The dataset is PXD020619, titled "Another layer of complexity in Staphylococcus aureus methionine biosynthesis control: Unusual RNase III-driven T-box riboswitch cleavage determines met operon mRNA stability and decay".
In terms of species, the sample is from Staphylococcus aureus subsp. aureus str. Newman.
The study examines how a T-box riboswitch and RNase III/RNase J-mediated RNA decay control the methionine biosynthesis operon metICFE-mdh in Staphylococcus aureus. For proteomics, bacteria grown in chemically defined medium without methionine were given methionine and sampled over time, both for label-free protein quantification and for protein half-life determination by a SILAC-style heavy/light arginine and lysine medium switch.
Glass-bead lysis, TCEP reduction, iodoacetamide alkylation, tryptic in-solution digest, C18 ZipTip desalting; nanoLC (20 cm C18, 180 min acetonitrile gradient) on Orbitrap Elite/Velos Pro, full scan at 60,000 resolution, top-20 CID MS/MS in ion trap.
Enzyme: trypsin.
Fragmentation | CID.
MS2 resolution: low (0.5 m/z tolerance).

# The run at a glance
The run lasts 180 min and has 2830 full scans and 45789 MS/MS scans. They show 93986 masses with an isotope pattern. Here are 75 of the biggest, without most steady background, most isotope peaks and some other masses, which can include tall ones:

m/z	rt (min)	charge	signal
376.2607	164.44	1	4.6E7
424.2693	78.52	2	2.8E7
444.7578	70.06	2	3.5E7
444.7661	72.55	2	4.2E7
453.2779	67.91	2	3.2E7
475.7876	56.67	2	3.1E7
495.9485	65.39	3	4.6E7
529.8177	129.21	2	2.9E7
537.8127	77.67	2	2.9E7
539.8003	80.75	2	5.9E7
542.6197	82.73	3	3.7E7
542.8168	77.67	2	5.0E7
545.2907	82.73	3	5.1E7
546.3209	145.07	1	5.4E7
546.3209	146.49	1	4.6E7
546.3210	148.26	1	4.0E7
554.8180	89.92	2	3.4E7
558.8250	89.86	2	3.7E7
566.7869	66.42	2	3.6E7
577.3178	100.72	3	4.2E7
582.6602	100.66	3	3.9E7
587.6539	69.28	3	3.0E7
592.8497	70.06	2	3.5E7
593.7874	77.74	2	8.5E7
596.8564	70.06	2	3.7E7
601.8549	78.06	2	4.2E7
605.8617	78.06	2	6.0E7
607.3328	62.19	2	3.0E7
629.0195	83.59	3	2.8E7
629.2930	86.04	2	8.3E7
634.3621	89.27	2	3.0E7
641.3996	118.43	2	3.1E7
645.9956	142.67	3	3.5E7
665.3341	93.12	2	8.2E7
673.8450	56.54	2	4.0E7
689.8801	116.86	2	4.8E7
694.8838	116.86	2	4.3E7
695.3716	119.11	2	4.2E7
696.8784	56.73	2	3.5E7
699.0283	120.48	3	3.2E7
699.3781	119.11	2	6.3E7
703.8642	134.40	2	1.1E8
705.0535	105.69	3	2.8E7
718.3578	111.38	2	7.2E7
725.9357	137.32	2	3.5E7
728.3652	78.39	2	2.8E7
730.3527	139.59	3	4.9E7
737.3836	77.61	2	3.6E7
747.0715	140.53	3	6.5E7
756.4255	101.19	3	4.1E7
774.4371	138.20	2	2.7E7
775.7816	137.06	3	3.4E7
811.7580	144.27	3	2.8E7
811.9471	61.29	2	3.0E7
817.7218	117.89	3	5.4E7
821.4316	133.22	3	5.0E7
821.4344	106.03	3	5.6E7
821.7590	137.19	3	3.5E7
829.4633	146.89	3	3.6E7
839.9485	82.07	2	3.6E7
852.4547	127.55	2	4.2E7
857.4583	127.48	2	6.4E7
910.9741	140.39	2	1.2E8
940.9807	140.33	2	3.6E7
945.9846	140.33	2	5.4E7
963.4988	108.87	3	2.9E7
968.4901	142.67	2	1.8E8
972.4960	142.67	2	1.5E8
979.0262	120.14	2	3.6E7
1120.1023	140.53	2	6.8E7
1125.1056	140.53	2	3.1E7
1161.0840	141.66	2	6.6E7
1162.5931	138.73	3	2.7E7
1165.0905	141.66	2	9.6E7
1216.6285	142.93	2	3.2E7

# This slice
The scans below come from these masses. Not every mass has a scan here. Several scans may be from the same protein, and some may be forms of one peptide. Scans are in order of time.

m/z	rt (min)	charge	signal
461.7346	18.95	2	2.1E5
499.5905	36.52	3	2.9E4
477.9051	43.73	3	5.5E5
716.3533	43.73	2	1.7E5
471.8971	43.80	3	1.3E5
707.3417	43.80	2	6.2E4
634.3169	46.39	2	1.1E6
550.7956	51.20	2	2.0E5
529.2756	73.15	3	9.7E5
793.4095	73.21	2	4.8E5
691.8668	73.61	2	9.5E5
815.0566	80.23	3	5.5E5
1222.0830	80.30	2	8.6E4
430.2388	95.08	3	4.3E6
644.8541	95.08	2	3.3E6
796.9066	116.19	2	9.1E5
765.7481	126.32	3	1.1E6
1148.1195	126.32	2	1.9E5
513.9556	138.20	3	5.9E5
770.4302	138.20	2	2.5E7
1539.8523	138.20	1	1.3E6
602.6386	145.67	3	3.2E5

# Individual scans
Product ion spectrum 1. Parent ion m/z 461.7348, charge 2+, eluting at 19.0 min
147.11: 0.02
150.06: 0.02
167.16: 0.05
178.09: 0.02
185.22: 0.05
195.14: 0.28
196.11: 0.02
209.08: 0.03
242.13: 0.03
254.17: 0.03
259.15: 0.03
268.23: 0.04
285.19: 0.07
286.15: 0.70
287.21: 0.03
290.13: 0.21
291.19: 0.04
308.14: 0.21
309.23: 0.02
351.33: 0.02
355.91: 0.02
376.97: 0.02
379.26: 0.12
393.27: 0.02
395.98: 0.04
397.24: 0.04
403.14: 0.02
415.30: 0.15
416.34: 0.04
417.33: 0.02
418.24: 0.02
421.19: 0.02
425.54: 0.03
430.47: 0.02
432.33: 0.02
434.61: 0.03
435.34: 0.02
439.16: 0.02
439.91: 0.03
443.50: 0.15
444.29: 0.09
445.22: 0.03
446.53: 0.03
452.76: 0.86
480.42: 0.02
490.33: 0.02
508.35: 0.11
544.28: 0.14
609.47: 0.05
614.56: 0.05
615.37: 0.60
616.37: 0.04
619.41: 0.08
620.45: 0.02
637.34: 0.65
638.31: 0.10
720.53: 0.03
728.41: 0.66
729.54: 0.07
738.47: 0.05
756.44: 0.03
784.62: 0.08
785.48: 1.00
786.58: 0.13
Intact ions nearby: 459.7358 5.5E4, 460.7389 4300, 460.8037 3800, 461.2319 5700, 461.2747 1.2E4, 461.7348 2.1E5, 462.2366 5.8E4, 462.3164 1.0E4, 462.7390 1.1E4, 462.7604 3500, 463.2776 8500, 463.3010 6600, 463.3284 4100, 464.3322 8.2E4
Fragment assignments: 185.22 y1 | 195.14 b2 | 268.23 y2-H2O | 286.15 y2 | 290.13 b3-H2O | 308.14 b3 | 379.26 b4 | 393.27 y7(2+) | 397.24 y3-H2O | 415.30 y3 | 416.34 y3 M+1 | 452.76 p-H2O(2+) | 490.33 b5-H2O | 508.35 b5 | 544.28 y4 | 615.37 y5 | 616.37 y5 M+1 | 619.41 b6-H2O | 620.45 b6-H2O M+1 | 637.34 b6 | 638.31 b6 M+1 | 728.41 y6 | 729.54 y6 M+1 | 738.47 b7 | 785.48 y7 | 786.58 y7 M+1
Peptide candidates:
1) HGLAEETR[+10.0083] (99%)
From: Aspartate carbamoyltransferase catalytic subunit (pyrB, A6QGA1)

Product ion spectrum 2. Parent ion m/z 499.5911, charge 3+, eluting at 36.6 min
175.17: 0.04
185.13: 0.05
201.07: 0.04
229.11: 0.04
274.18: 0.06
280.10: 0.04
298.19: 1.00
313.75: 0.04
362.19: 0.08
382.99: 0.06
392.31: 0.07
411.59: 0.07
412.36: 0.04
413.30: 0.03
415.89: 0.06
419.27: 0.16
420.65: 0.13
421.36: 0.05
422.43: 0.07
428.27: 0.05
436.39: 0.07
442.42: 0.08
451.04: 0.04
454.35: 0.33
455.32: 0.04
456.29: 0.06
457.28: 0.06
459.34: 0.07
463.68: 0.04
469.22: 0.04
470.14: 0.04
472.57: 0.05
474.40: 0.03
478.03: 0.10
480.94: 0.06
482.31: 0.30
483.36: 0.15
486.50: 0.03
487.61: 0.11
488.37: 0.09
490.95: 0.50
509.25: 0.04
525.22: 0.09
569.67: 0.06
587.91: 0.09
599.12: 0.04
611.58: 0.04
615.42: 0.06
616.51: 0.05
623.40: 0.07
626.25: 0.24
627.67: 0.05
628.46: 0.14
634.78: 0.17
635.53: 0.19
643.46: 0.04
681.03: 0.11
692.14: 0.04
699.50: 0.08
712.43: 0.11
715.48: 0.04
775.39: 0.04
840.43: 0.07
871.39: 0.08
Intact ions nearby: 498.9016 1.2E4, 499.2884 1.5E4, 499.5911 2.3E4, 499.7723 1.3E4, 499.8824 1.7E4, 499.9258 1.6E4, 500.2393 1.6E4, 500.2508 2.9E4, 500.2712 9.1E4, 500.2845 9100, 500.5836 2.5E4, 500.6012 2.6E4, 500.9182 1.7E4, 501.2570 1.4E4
Fragment assignments: 201.07 a2 | 229.11 b2 | 454.35 y5 | 455.32 y5 M+1 | 525.22 y6 | 626.25 y7 or b5-NH3 | 634.78 y12(2+) | 699.50 y13(2+) | 871.39 b7
Peptide candidates:
1) VEYK[+8.0142]DEVTAGNGAK[+8.0142] (99%)
From: Phosphoribosylaminoimidazole-succinocarboxamide synthase (purC, A6QFS5)

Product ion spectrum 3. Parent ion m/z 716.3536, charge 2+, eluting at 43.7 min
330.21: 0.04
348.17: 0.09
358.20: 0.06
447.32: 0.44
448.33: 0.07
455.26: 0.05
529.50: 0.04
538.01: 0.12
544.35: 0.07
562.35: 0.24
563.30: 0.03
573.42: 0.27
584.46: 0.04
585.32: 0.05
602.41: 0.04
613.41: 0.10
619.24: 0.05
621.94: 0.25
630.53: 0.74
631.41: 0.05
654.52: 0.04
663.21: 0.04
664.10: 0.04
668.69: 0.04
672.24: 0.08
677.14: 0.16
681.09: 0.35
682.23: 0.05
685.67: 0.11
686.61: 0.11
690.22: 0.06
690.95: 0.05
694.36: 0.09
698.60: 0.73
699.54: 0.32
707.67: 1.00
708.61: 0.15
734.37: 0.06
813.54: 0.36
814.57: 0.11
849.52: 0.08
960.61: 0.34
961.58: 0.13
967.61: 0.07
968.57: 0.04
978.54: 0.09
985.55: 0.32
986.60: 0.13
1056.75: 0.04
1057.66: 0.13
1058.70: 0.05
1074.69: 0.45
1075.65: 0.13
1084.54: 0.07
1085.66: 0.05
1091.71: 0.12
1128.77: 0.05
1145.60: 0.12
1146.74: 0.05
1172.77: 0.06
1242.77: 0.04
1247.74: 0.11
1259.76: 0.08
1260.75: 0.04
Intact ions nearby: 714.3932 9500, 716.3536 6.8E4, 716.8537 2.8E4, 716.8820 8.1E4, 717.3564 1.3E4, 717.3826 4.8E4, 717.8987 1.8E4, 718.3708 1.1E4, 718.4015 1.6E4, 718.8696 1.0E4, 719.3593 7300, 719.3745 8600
Fragment assignments: 348.17 y2 | 358.20 b4 | 447.32 y3 | 448.33 y3 M+1 | 455.26 b5-NH3 | 538.01 y8(2+) | 544.35 y4-H2O | 562.35 y4 | 563.30 y4 M+1 | 573.42 y9(2+) | 602.41 b6-NH3 | 619.24 b6 | 630.53 y10(2+) | 681.09 y11(2+) | 698.60 y5 | 699.54 y5 M+1 | 707.67 p-H2O(2+) | 734.37 b7 | 813.54 y6 | 814.57 y6 M+1 | 960.61 y7 | 961.58 y7 M+1 | 967.61 b9-H2O | 985.55 b9 | 986.60 b9 M+1 | 1057.66 y8-NH3 | 1058.70 y8-NH3 M+1 | 1074.69 y8 | 1075.65 y8 M+1 | 1084.54 b10 | 1085.66 b10 M+1 | 1145.60 y9 | 1146.74 y9 M+1 | 1242.77 y10-NH3 | 1247.74 b11 | 1259.76 y10 | 1260.75 y10 M+1
Peptide candidates:
1) ATNANFDK[+8.0142]DVYR[+10.0083] (99%)
From: Phosphoribosylaminoimidazole-succinocarboxamide synthase (purC, A6QFS5)

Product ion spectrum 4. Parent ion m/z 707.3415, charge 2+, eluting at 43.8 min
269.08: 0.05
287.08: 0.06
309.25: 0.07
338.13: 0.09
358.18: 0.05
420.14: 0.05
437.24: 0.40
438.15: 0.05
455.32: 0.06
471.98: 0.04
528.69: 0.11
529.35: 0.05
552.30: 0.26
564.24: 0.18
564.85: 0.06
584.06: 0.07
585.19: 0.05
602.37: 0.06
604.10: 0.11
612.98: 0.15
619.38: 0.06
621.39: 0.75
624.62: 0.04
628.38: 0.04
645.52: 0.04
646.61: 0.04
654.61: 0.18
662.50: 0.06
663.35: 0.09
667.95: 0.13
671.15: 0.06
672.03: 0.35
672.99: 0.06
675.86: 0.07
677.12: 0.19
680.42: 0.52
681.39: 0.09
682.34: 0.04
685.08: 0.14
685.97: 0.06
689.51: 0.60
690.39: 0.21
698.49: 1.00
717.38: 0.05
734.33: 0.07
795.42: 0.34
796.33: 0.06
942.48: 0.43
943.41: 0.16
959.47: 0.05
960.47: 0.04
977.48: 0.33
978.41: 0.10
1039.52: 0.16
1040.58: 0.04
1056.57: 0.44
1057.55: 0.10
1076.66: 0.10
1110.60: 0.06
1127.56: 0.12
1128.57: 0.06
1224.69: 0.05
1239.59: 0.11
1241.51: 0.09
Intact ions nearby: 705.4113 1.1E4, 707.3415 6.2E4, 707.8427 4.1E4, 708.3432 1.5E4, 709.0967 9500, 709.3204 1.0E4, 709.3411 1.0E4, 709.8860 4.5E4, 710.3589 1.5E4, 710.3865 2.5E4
Relative to scan 3, this peptide measures about 18.02 Da lighter. The peaks in common include that scan's b4, b6 and b7. Shifted by that mass, divided by the ion's charge: that scan's y5 to 680.42, y6 to 795.42, y7 to 942.48, y8 to 1056.57, y8(2+) to 528.69.
Fragment assignments: 269.08 b3-H2O | 287.08 b3 | 338.13 y2 | 358.18 b4 | 437.24 y3 | 438.15 y3 M+1 | 455.32 b5-NH3 | 471.98 y7(2+) | 528.69 y8(2+) | 552.30 y4 | 564.24 y9(2+) | 602.37 b6-NH3 | 619.38 b6 | 621.39 y10(2+) | 663.35 y5-NH3 | 672.03 y11(2+) | 680.42 y5 | 681.39 y5 M+1 | 698.49 p-H2O(2+) | 717.38 b7-NH3 | 734.33 b7 | 795.42 y6 | 796.33 y6 M+1 | 942.48 y7 | 943.41 y7 M+1 | 959.47 b9-H2O | 977.48 b9 | 978.41 b9 M+1 | 1039.52 y8-NH3 | 1040.58 y8-NH3 M+1 | 1056.57 y8 | 1057.55 y8 M+1 | 1076.66 b10 | 1110.60 y9-NH3 | 1127.56 y9 | 1128.57 y9 M+1 | 1239.59 b11 | 1241.51 y10
Peptide candidates:
1) ATNANFDKDVYR (99%)
From: Phosphoribosylaminoimidazole-succinocarboxamide synthase (purC, A6QFS5)

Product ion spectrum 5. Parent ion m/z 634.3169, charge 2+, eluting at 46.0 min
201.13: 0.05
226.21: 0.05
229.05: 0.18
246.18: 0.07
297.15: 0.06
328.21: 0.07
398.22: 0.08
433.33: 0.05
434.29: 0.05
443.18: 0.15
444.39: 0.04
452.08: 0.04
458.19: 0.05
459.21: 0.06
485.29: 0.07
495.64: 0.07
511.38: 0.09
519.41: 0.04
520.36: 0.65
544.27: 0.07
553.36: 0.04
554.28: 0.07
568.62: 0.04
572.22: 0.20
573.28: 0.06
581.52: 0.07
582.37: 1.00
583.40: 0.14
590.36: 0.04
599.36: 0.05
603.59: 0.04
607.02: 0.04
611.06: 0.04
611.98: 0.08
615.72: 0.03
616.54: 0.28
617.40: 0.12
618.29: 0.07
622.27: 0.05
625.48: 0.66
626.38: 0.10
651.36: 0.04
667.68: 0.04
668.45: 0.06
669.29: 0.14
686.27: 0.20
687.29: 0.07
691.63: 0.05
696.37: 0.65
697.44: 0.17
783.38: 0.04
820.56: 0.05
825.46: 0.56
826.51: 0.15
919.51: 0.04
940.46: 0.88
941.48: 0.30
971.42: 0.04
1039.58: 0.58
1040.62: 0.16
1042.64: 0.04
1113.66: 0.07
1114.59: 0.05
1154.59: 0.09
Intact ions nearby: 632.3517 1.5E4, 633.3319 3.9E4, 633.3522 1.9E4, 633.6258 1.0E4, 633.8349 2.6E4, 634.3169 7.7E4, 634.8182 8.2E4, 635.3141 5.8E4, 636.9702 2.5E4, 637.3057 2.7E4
Fragment assignments: 201.13 a2 | 226.21 y2 | 229.05 b2 | 297.15 y3 | 328.21 b3 | 398.22 y4 | 443.18 b4 | 485.29 y5 | 511.38 y10-H2O(2+) | 520.36 y10(2+) | 544.27 a5 | 554.28 b5-H2O | 572.22 b5 | 573.28 b5 M+1 | 582.37 y6 | 583.40 y6 M+1 | 625.48 p-H2O(2+) | 669.29 b6-NH3 | 686.27 b6 | 687.29 b6 M+1 | 696.37 y7 | 697.44 y7 M+1 | 783.38 b7 | 825.46 y8 | 826.51 y8 M+1 | 940.46 y9 | 941.48 y9 M+1 | 971.42 b9 | 1039.58 y10 | 1040.62 y10 M+1 | 1113.66 b11 | 1114.59 b11 M+1 | 1154.59 y11
Peptide candidates:
1) LDVDENPSTAAK[+8.0142] (99%)
From: Thioredoxin (trxA, P0A0K6)

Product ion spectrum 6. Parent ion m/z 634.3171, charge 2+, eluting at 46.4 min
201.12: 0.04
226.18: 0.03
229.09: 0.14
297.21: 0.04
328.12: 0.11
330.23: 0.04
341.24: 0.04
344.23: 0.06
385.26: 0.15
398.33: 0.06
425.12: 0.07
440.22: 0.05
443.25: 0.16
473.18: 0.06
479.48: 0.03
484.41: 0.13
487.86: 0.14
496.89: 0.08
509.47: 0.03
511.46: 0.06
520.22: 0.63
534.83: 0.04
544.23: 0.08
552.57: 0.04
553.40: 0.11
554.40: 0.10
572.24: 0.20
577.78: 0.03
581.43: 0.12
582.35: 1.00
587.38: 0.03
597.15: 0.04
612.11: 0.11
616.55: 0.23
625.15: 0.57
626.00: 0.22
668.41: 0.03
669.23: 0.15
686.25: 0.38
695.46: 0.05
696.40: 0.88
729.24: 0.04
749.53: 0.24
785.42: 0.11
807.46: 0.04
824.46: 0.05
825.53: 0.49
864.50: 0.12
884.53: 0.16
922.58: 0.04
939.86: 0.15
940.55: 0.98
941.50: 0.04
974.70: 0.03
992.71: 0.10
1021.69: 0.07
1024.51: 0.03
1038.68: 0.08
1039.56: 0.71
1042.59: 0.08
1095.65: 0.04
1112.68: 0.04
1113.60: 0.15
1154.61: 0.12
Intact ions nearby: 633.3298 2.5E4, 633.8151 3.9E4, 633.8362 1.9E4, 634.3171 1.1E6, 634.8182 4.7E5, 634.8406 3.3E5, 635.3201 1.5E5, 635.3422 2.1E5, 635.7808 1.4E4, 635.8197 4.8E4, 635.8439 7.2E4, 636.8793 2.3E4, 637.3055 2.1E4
The same precursor as scan 5 and at about the same time. The peaks in common include that scan's y4, y6, y7, y8, y9, y10, y10(2+) and y11.
Fragment assignments: 201.12 a2 | 226.18 y2 | 229.09 b2 | 297.21 y3 | 328.12 b3 | 398.33 y4 | 443.25 b4 | 520.22 y10(2+) | 544.23 a5 | 572.24 b5 | 577.78 y11(2+) | 582.35 y6 | 625.15 p-H2O(2+) | 668.41 b6-H2O | 669.23 b6-NH3 | 686.25 b6 | 696.40 y7 | 807.46 y8-H2O | 825.53 y8 | 922.58 y9-H2O | 940.55 y9 | 941.50 y9 M+1 | 1024.51 b10-H2O | 1039.56 y10 | 1042.59 b10 | 1095.65 b11-H2O | 1113.60 b11 | 1154.61 y11
Peptide candidates:
1) LDVDENPSTAAK[+8.0142] (99%)
From: Thioredoxin (trxA, P0A0K6)

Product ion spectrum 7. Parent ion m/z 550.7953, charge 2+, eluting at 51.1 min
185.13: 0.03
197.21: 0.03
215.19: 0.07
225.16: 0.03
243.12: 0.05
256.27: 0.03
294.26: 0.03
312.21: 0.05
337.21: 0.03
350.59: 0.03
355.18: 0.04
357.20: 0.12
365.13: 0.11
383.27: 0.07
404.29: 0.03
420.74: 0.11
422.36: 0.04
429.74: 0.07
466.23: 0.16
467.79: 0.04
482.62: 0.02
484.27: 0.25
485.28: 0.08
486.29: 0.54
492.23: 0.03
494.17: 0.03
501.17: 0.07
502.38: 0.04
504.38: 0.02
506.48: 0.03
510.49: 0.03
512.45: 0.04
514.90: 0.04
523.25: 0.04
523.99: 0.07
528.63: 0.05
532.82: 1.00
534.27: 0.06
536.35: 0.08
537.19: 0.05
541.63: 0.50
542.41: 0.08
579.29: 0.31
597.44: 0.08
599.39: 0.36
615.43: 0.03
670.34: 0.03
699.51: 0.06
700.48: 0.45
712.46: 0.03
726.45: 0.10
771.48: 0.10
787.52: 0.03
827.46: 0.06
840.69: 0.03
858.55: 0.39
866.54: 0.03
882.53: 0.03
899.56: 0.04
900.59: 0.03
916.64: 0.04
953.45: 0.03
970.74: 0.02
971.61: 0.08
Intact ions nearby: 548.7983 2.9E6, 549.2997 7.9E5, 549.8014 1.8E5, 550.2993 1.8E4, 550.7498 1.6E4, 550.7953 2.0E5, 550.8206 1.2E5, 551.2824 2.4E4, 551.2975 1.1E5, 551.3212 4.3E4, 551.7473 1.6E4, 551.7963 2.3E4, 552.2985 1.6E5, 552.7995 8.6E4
Fragment assignments: 185.13 y1 | 215.19 a2 | 225.16 b2-H2O | 243.12 b2 | 256.27 y2 | 312.21 b3-H2O | 357.20 y3 | 383.27 b4-H2O | 420.74 y8-H2O(2+) | 429.74 y8(2+) | 484.27 b5-H2O | 485.28 b5-H2O M+1 | 486.29 y4 | 541.63 p-H2O(2+) | 597.44 b6-H2O | 599.39 y5 | 615.43 b6 | 700.48 y6 | 726.45 b7-H2O | 771.48 y7 | 827.46 b8-H2O | 858.55 y8 | 916.64 b9 | 971.61 y9
Peptide candidates:
1) EISATIETAR[+10.0083] (99%)
From: UDP-N-acetylmuramate--L-alanine ligase (murC, A6QHS3)

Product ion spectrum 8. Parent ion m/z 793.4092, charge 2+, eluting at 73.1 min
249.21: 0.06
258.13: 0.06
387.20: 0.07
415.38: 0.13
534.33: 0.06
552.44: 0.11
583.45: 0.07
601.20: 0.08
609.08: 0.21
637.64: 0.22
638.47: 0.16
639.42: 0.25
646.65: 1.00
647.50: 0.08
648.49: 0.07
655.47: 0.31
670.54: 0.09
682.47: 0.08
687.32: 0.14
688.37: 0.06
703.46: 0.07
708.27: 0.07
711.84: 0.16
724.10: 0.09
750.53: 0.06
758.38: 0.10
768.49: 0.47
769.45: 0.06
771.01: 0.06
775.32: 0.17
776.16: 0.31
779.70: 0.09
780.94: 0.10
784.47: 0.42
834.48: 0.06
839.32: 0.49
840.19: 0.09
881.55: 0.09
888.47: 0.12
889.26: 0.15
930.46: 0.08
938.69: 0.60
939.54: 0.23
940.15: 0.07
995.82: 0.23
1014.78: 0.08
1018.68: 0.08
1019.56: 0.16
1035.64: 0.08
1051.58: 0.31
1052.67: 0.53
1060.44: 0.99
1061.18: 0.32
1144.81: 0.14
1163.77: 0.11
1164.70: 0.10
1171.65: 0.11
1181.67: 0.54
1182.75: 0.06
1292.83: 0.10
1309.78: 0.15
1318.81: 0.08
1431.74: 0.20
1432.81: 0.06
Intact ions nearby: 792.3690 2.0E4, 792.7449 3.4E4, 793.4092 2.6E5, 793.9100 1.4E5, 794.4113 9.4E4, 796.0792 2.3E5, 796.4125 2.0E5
Fragment assignments: 249.21 a2 | 387.20 b3-H2O | 415.38 y3 | 534.33 b4 | 552.44 y4 | 639.42 y5 | 646.65 y11-H2O(2+) | 655.47 y11(2+) | 687.32 b6-H2O | 750.53 y6-H2O | 768.49 y6 | 769.45 y6 M+1 | 784.47 p-H2O(2+) | 881.55 y7 | 930.46 b8-NH3 | 938.69 y8 | 939.54 y8 M+1 | 1035.64 y9-NH3 | 1052.67 y9 | 1171.65 b10 | 1181.67 y10 | 1182.75 y10 M+1 | 1309.78 y11 | 1318.81 b11 | 1431.74 b12 | 1432.81 b12 M+1
Peptide candidates:
1) YLQENGIESHFIK[+8.0142] (99%)
From: Phosphoribosylaminoimidazole-succinocarboxamide synthase (purC, A6QFS5)

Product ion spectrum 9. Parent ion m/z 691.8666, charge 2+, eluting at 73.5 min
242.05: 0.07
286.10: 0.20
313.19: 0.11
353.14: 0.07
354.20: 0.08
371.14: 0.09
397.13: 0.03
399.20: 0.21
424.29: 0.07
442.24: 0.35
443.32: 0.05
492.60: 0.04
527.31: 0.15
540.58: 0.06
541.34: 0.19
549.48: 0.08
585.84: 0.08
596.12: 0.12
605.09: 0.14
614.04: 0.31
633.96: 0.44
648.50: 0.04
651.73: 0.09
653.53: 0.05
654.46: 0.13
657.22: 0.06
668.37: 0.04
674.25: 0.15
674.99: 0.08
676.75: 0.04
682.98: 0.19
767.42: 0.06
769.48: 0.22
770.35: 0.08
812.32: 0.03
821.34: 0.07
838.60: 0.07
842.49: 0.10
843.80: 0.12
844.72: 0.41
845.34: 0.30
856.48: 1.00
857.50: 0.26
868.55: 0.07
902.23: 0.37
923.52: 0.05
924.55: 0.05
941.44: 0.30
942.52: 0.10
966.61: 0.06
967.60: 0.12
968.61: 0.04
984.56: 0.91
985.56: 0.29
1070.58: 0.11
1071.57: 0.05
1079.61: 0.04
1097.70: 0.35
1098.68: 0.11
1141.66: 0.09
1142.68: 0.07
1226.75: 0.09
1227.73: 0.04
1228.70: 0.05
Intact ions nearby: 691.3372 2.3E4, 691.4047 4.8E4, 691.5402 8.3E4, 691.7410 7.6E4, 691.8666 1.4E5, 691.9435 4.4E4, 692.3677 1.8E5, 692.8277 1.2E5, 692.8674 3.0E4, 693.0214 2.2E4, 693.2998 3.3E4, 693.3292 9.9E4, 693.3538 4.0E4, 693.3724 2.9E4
Fragment assignments: 242.05 y2 | 286.10 b3 | 313.19 y3 | 399.20 b4 | 424.29 y4-H2O | 442.24 y4 | 443.32 y4 M+1 | 527.31 b5 | 541.34 y5 | 549.48 y10(2+) | 605.09 y11-H2O(2+) | 614.04 y11(2+) | 654.46 y6 | 682.98 p-H2O(2+) | 769.48 y7 | 770.35 y7 M+1 | 838.60 y8-H2O | 842.49 b8 | 856.48 y8 | 857.50 y8 M+1 | 923.52 b9-H2O | 941.44 b9 | 942.52 b9 M+1 | 966.61 y9-H2O | 967.60 y9-NH3 | 968.61 y9-NH3 M+1 | 984.56 y9 | 985.56 y9 M+1 | 1070.58 b10 | 1071.57 b10 M+1 | 1079.61 y10-H2O | 1097.70 y10 | 1098.68 y10 M+1 | 1141.66 b11 | 1142.68 b11 M+1 | 1226.75 y11 | 1227.73 y11 M+1 | 1228.70 b12
Peptide candidates:
1) GVEIQSDLVEASK[+8.0142] (99%)
From: Aspartate carbamoyltransferase catalytic subunit (pyrB, A6QGA1)

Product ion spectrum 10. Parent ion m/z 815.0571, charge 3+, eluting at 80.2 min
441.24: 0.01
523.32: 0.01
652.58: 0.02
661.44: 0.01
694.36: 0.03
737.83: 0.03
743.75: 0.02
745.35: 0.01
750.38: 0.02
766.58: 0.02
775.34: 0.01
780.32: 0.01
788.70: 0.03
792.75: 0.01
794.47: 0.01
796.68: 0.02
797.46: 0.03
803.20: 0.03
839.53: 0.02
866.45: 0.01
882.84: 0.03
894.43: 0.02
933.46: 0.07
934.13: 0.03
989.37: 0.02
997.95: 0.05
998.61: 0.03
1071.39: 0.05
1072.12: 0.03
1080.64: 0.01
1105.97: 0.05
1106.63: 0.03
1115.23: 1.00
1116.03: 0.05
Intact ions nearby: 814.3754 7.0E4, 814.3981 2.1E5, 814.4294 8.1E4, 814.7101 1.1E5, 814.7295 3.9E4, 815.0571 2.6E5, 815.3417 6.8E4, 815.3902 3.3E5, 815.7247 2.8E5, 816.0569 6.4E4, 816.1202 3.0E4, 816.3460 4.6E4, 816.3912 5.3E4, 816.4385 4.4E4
Fragment assignments: 694.36 y5 | 882.84 y16(2+) | 894.43 y7 | 933.46 y17(2+) | 997.95 y18(2+) | 1115.23 y20(2+)
Peptide candidates:
1) TISFETSTSSVSK[+8.0142]GESLYDTC[+57.0215]K[+8.0142] (99%)
From: Aspartate carbamoyltransferase catalytic subunit (pyrB, A6QGA1)

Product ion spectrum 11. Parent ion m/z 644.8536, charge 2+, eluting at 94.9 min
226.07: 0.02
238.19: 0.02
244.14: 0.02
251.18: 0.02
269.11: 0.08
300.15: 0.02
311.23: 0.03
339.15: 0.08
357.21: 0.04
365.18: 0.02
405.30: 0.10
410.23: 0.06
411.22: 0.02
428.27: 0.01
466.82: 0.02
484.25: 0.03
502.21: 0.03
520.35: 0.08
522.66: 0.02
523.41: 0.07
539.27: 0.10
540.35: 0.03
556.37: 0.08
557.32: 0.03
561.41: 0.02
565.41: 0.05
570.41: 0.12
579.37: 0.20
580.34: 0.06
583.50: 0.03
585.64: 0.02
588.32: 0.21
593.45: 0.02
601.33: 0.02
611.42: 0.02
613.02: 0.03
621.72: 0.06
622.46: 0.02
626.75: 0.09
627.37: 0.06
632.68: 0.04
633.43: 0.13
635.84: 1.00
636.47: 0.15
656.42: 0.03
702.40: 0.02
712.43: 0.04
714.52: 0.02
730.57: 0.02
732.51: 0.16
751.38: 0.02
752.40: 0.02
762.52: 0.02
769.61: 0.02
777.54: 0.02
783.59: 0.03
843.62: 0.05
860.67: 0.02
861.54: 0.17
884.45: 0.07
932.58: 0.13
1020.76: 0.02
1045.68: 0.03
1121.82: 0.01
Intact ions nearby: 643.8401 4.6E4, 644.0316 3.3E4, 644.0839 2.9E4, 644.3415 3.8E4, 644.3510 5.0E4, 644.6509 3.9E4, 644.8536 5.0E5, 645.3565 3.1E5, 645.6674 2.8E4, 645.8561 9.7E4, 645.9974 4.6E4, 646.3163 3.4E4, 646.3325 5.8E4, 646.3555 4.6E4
Fragment assignments: 226.07 b2-H2O | 244.14 b2 | 269.11 y2 | 339.15 b3-H2O | 357.21 b3 | 405.30 y3 | 410.23 b4-H2O | 428.27 b4 | 520.35 y4 | 523.41 y9(2+) | 539.27 b5-H2O | 557.32 b5 | 570.41 b10-H2O(2+) | 579.37 b10(2+) | 633.43 y5 | 635.84 p-H2O(2+) | 656.42 b6 | 714.52 y6-H2O | 732.51 y6 | 751.38 b7-H2O | 843.62 y7-H2O | 861.54 y7 | 884.45 b8 | 932.58 y8 | 1045.68 y9
Peptide candidates:
1) ENLAEVLDK[+8.0142]HL (99%)
From: Thioredoxin (trxA, P0A0K6)

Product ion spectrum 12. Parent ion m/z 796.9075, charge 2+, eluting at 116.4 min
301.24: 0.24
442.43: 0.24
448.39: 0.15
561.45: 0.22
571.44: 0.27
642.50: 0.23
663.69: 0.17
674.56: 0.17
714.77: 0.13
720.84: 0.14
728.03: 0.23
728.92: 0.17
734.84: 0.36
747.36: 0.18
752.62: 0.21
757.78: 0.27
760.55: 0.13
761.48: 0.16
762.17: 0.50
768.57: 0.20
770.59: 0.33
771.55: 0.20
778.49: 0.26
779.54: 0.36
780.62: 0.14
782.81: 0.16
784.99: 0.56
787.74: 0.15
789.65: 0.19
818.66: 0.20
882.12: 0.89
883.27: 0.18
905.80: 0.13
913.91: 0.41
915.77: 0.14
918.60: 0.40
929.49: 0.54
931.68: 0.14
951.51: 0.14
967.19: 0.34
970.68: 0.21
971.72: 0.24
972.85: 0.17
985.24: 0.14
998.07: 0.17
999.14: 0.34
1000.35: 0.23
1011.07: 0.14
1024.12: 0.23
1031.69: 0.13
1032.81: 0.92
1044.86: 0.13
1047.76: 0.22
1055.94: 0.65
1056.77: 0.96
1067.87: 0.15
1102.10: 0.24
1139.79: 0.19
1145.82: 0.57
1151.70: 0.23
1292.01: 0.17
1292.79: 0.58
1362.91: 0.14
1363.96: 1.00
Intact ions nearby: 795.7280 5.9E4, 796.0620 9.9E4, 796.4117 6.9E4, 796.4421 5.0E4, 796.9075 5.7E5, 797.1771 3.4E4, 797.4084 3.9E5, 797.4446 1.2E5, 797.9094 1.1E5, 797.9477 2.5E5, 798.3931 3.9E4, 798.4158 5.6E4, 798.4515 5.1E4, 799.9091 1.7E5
Fragment assignments: 301.24 b3 | 442.43 y4 | 448.39 b4 | 561.45 b5 | 571.44 y5 | 642.50 y6 | 789.65 y7 | 918.60 y8 | 951.51 b8 | 1032.81 y9 | 1145.82 y10 | 1151.70 b10 | 1292.79 y11 | 1363.96 y12
Peptide candidates:
1) TQAFLNEFAESLSK[+8.0142] (99%)
From: UDP-N-acetylmuramate--L-alanine ligase (murC, A6QHS3)

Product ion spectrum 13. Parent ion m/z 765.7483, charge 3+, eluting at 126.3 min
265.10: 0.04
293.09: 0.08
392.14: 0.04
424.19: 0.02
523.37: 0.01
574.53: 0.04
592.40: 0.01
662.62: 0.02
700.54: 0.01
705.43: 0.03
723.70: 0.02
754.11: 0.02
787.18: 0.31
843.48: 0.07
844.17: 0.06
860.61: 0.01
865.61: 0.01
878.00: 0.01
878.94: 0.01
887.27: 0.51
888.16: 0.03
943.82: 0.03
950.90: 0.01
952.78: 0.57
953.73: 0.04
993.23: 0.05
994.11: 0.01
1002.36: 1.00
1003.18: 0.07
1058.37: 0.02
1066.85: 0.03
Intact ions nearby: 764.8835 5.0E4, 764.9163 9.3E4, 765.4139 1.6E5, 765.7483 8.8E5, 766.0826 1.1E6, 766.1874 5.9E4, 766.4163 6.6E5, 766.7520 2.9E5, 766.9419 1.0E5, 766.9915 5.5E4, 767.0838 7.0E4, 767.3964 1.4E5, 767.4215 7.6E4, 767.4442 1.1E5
Fragment assignments: 265.10 a2 | 293.09 b2 | 392.14 b3 | 574.53 b10(2+) | 787.18 y14(2+) | 843.48 y15(2+) | 887.27 y16(2+) | 952.78 y17(2+) | 993.23 y18-H2O(2+) | 1002.36 y18(2+) | 1066.85 y19(2+)
Peptide candidates:
1) YEVMSIPTLIVFK[+8.0142]DGQPVDK[+8.0142] (90%)
From: Thioredoxin (trxA, P0A0K6)

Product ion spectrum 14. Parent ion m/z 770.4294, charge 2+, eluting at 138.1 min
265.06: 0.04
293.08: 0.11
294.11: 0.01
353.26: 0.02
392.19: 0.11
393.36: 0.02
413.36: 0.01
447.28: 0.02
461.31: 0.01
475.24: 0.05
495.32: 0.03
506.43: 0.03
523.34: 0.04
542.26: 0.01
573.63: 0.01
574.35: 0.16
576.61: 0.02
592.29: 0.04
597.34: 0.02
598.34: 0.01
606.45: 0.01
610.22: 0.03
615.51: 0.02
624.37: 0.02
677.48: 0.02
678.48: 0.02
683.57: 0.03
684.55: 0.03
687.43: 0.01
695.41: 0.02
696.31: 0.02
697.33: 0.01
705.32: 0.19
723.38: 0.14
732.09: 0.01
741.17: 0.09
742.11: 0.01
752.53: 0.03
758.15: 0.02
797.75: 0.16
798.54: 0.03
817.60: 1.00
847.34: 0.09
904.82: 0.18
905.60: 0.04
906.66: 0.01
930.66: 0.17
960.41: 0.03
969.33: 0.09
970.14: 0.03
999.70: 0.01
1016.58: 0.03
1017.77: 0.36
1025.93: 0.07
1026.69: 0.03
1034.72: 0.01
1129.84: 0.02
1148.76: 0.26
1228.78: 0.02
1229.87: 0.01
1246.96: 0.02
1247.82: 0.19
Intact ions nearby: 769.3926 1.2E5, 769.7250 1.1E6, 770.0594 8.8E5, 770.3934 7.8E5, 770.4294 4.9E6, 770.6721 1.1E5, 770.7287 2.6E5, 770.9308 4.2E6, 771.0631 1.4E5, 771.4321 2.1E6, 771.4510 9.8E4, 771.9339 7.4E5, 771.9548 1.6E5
Fragment assignments: 265.06 a2 | 293.08 b2 | 392.19 b3 | 495.32 a4 | 506.43 y4 | 523.34 b4 | 592.29 b5-H2O | 610.22 b5 | 695.41 a6 | 705.32 b6-H2O | 723.38 b6 | 817.60 y7 | 930.66 y8 | 1016.58 b9-H2O | 1017.77 y9 | 1148.76 y10 | 1228.78 b11-H2O | 1247.82 y11
Peptide candidates:
1) YEVMSIPTLIVFK (99%)
From: Thioredoxin (trxA, P0A0K6)

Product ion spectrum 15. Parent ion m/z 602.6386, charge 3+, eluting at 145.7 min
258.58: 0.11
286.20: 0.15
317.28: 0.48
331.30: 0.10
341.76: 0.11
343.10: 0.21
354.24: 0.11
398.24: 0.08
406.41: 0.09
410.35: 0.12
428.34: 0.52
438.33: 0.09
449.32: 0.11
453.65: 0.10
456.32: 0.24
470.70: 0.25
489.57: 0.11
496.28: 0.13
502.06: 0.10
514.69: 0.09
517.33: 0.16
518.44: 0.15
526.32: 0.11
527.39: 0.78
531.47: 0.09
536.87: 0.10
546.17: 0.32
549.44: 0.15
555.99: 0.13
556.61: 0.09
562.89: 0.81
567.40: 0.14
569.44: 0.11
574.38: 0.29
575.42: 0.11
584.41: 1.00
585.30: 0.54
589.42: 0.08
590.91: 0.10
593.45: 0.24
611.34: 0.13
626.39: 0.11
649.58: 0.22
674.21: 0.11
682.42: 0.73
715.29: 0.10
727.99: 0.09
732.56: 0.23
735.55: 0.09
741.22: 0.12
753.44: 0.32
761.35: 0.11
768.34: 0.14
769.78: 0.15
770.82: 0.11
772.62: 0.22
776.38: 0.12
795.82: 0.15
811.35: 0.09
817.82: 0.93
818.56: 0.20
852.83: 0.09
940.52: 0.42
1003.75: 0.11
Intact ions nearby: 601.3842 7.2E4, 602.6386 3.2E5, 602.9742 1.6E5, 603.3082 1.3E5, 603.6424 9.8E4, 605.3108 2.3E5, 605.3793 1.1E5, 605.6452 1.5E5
Fragment assignments: 341.76 y6(2+) or b6(2+) | 496.28 y4 | 527.39 b9(2+) | 562.89 y10(2+) or b10(2+) | 569.44 b5 | 611.34 y5 | 682.42 y6 | 753.44 y7 | 940.52 b8
Peptide candidates:
1) [+57.0215]-MIAPVLEELAADYEGK (60%)
2) something unlisted (40%)
From: Thioredoxin (trxA, P0A0K6), if the peptide is right

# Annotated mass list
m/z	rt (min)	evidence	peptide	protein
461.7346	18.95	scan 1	HGLAEETR[+10.0083]	pyrB
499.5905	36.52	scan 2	VEYK[+8.0142]DEVTAGNGAK[+8.0142]	purC
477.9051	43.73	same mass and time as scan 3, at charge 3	ATNANFDK[+8.0142]DVYR[+10.0083]	purC
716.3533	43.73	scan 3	ATNANFDK[+8.0142]DVYR[+10.0083]	purC
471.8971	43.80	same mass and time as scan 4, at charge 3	ATNANFDKDVYR	purC
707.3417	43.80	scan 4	ATNANFDKDVYR	purC
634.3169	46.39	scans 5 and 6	LDVDENPSTAAK[+8.0142]	trxA
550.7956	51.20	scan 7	EISATIETAR[+10.0083]	murC
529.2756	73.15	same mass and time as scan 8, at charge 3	YLQENGIESHFIK[+8.0142]	purC
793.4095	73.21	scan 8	YLQENGIESHFIK[+8.0142]	purC
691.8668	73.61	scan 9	GVEIQSDLVEASK[+8.0142]	pyrB
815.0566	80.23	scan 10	TISFETSTSSVSK[+8.0142]GESLYDTC[+57.0215]K[+8.0142]	pyrB
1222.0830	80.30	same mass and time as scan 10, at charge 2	TISFETSTSSVSK[+8.0142]GESLYDTC[+57.0215]K[+8.0142]	pyrB
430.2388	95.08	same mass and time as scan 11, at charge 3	ENLAEVLDK[+8.0142]HL	trxA
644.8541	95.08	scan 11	ENLAEVLDK[+8.0142]HL	trxA
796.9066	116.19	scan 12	TQAFLNEFAESLSK[+8.0142]	murC
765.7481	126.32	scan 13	YEVMSIPTLIVFK[+8.0142]DGQPVDK[+8.0142]	trxA
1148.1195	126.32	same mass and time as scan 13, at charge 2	YEVMSIPTLIVFK[+8.0142]DGQPVDK[+8.0142]	trxA
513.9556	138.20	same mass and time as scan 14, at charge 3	YEVMSIPTLIVFK	trxA
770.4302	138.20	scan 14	YEVMSIPTLIVFK	trxA
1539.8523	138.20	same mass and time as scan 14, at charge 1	YEVMSIPTLIVFK	trxA
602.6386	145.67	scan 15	[+57.0215]-MIAPVLEELAADYEGK (uncertain)	trxA, if the peptide is right

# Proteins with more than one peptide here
- Scans 1, 9 and 10: 3 peptides of Aspartate carbamoyltransferase catalytic subunit (pyrB, A6QGA1). These scans cover residues 66-87, 216-223 and 258-270 of its 293 residues.
- Scans 2, 3, 4 and 8: 3 peptides of Phosphoribosylaminoimidazole-succinocarboxamide synthase (purC, A6QFS5). These scans cover residues 23-36, 57-69 and 202-213 of its 234 residues.
- Scans 5, 6, 11, 13 and 14: 4 peptides of Thioredoxin (trxA, P0A0K6). These scans cover residues 55-86 and 94-104 of its 104 residues. Scan 15 may belong here too.
- Scans 7 and 12: 2 peptides of UDP-N-acetylmuramate--L-alanine ligase (murC, A6QHS3). These scans cover residues 319-328 and 348-361 of its 437 residues.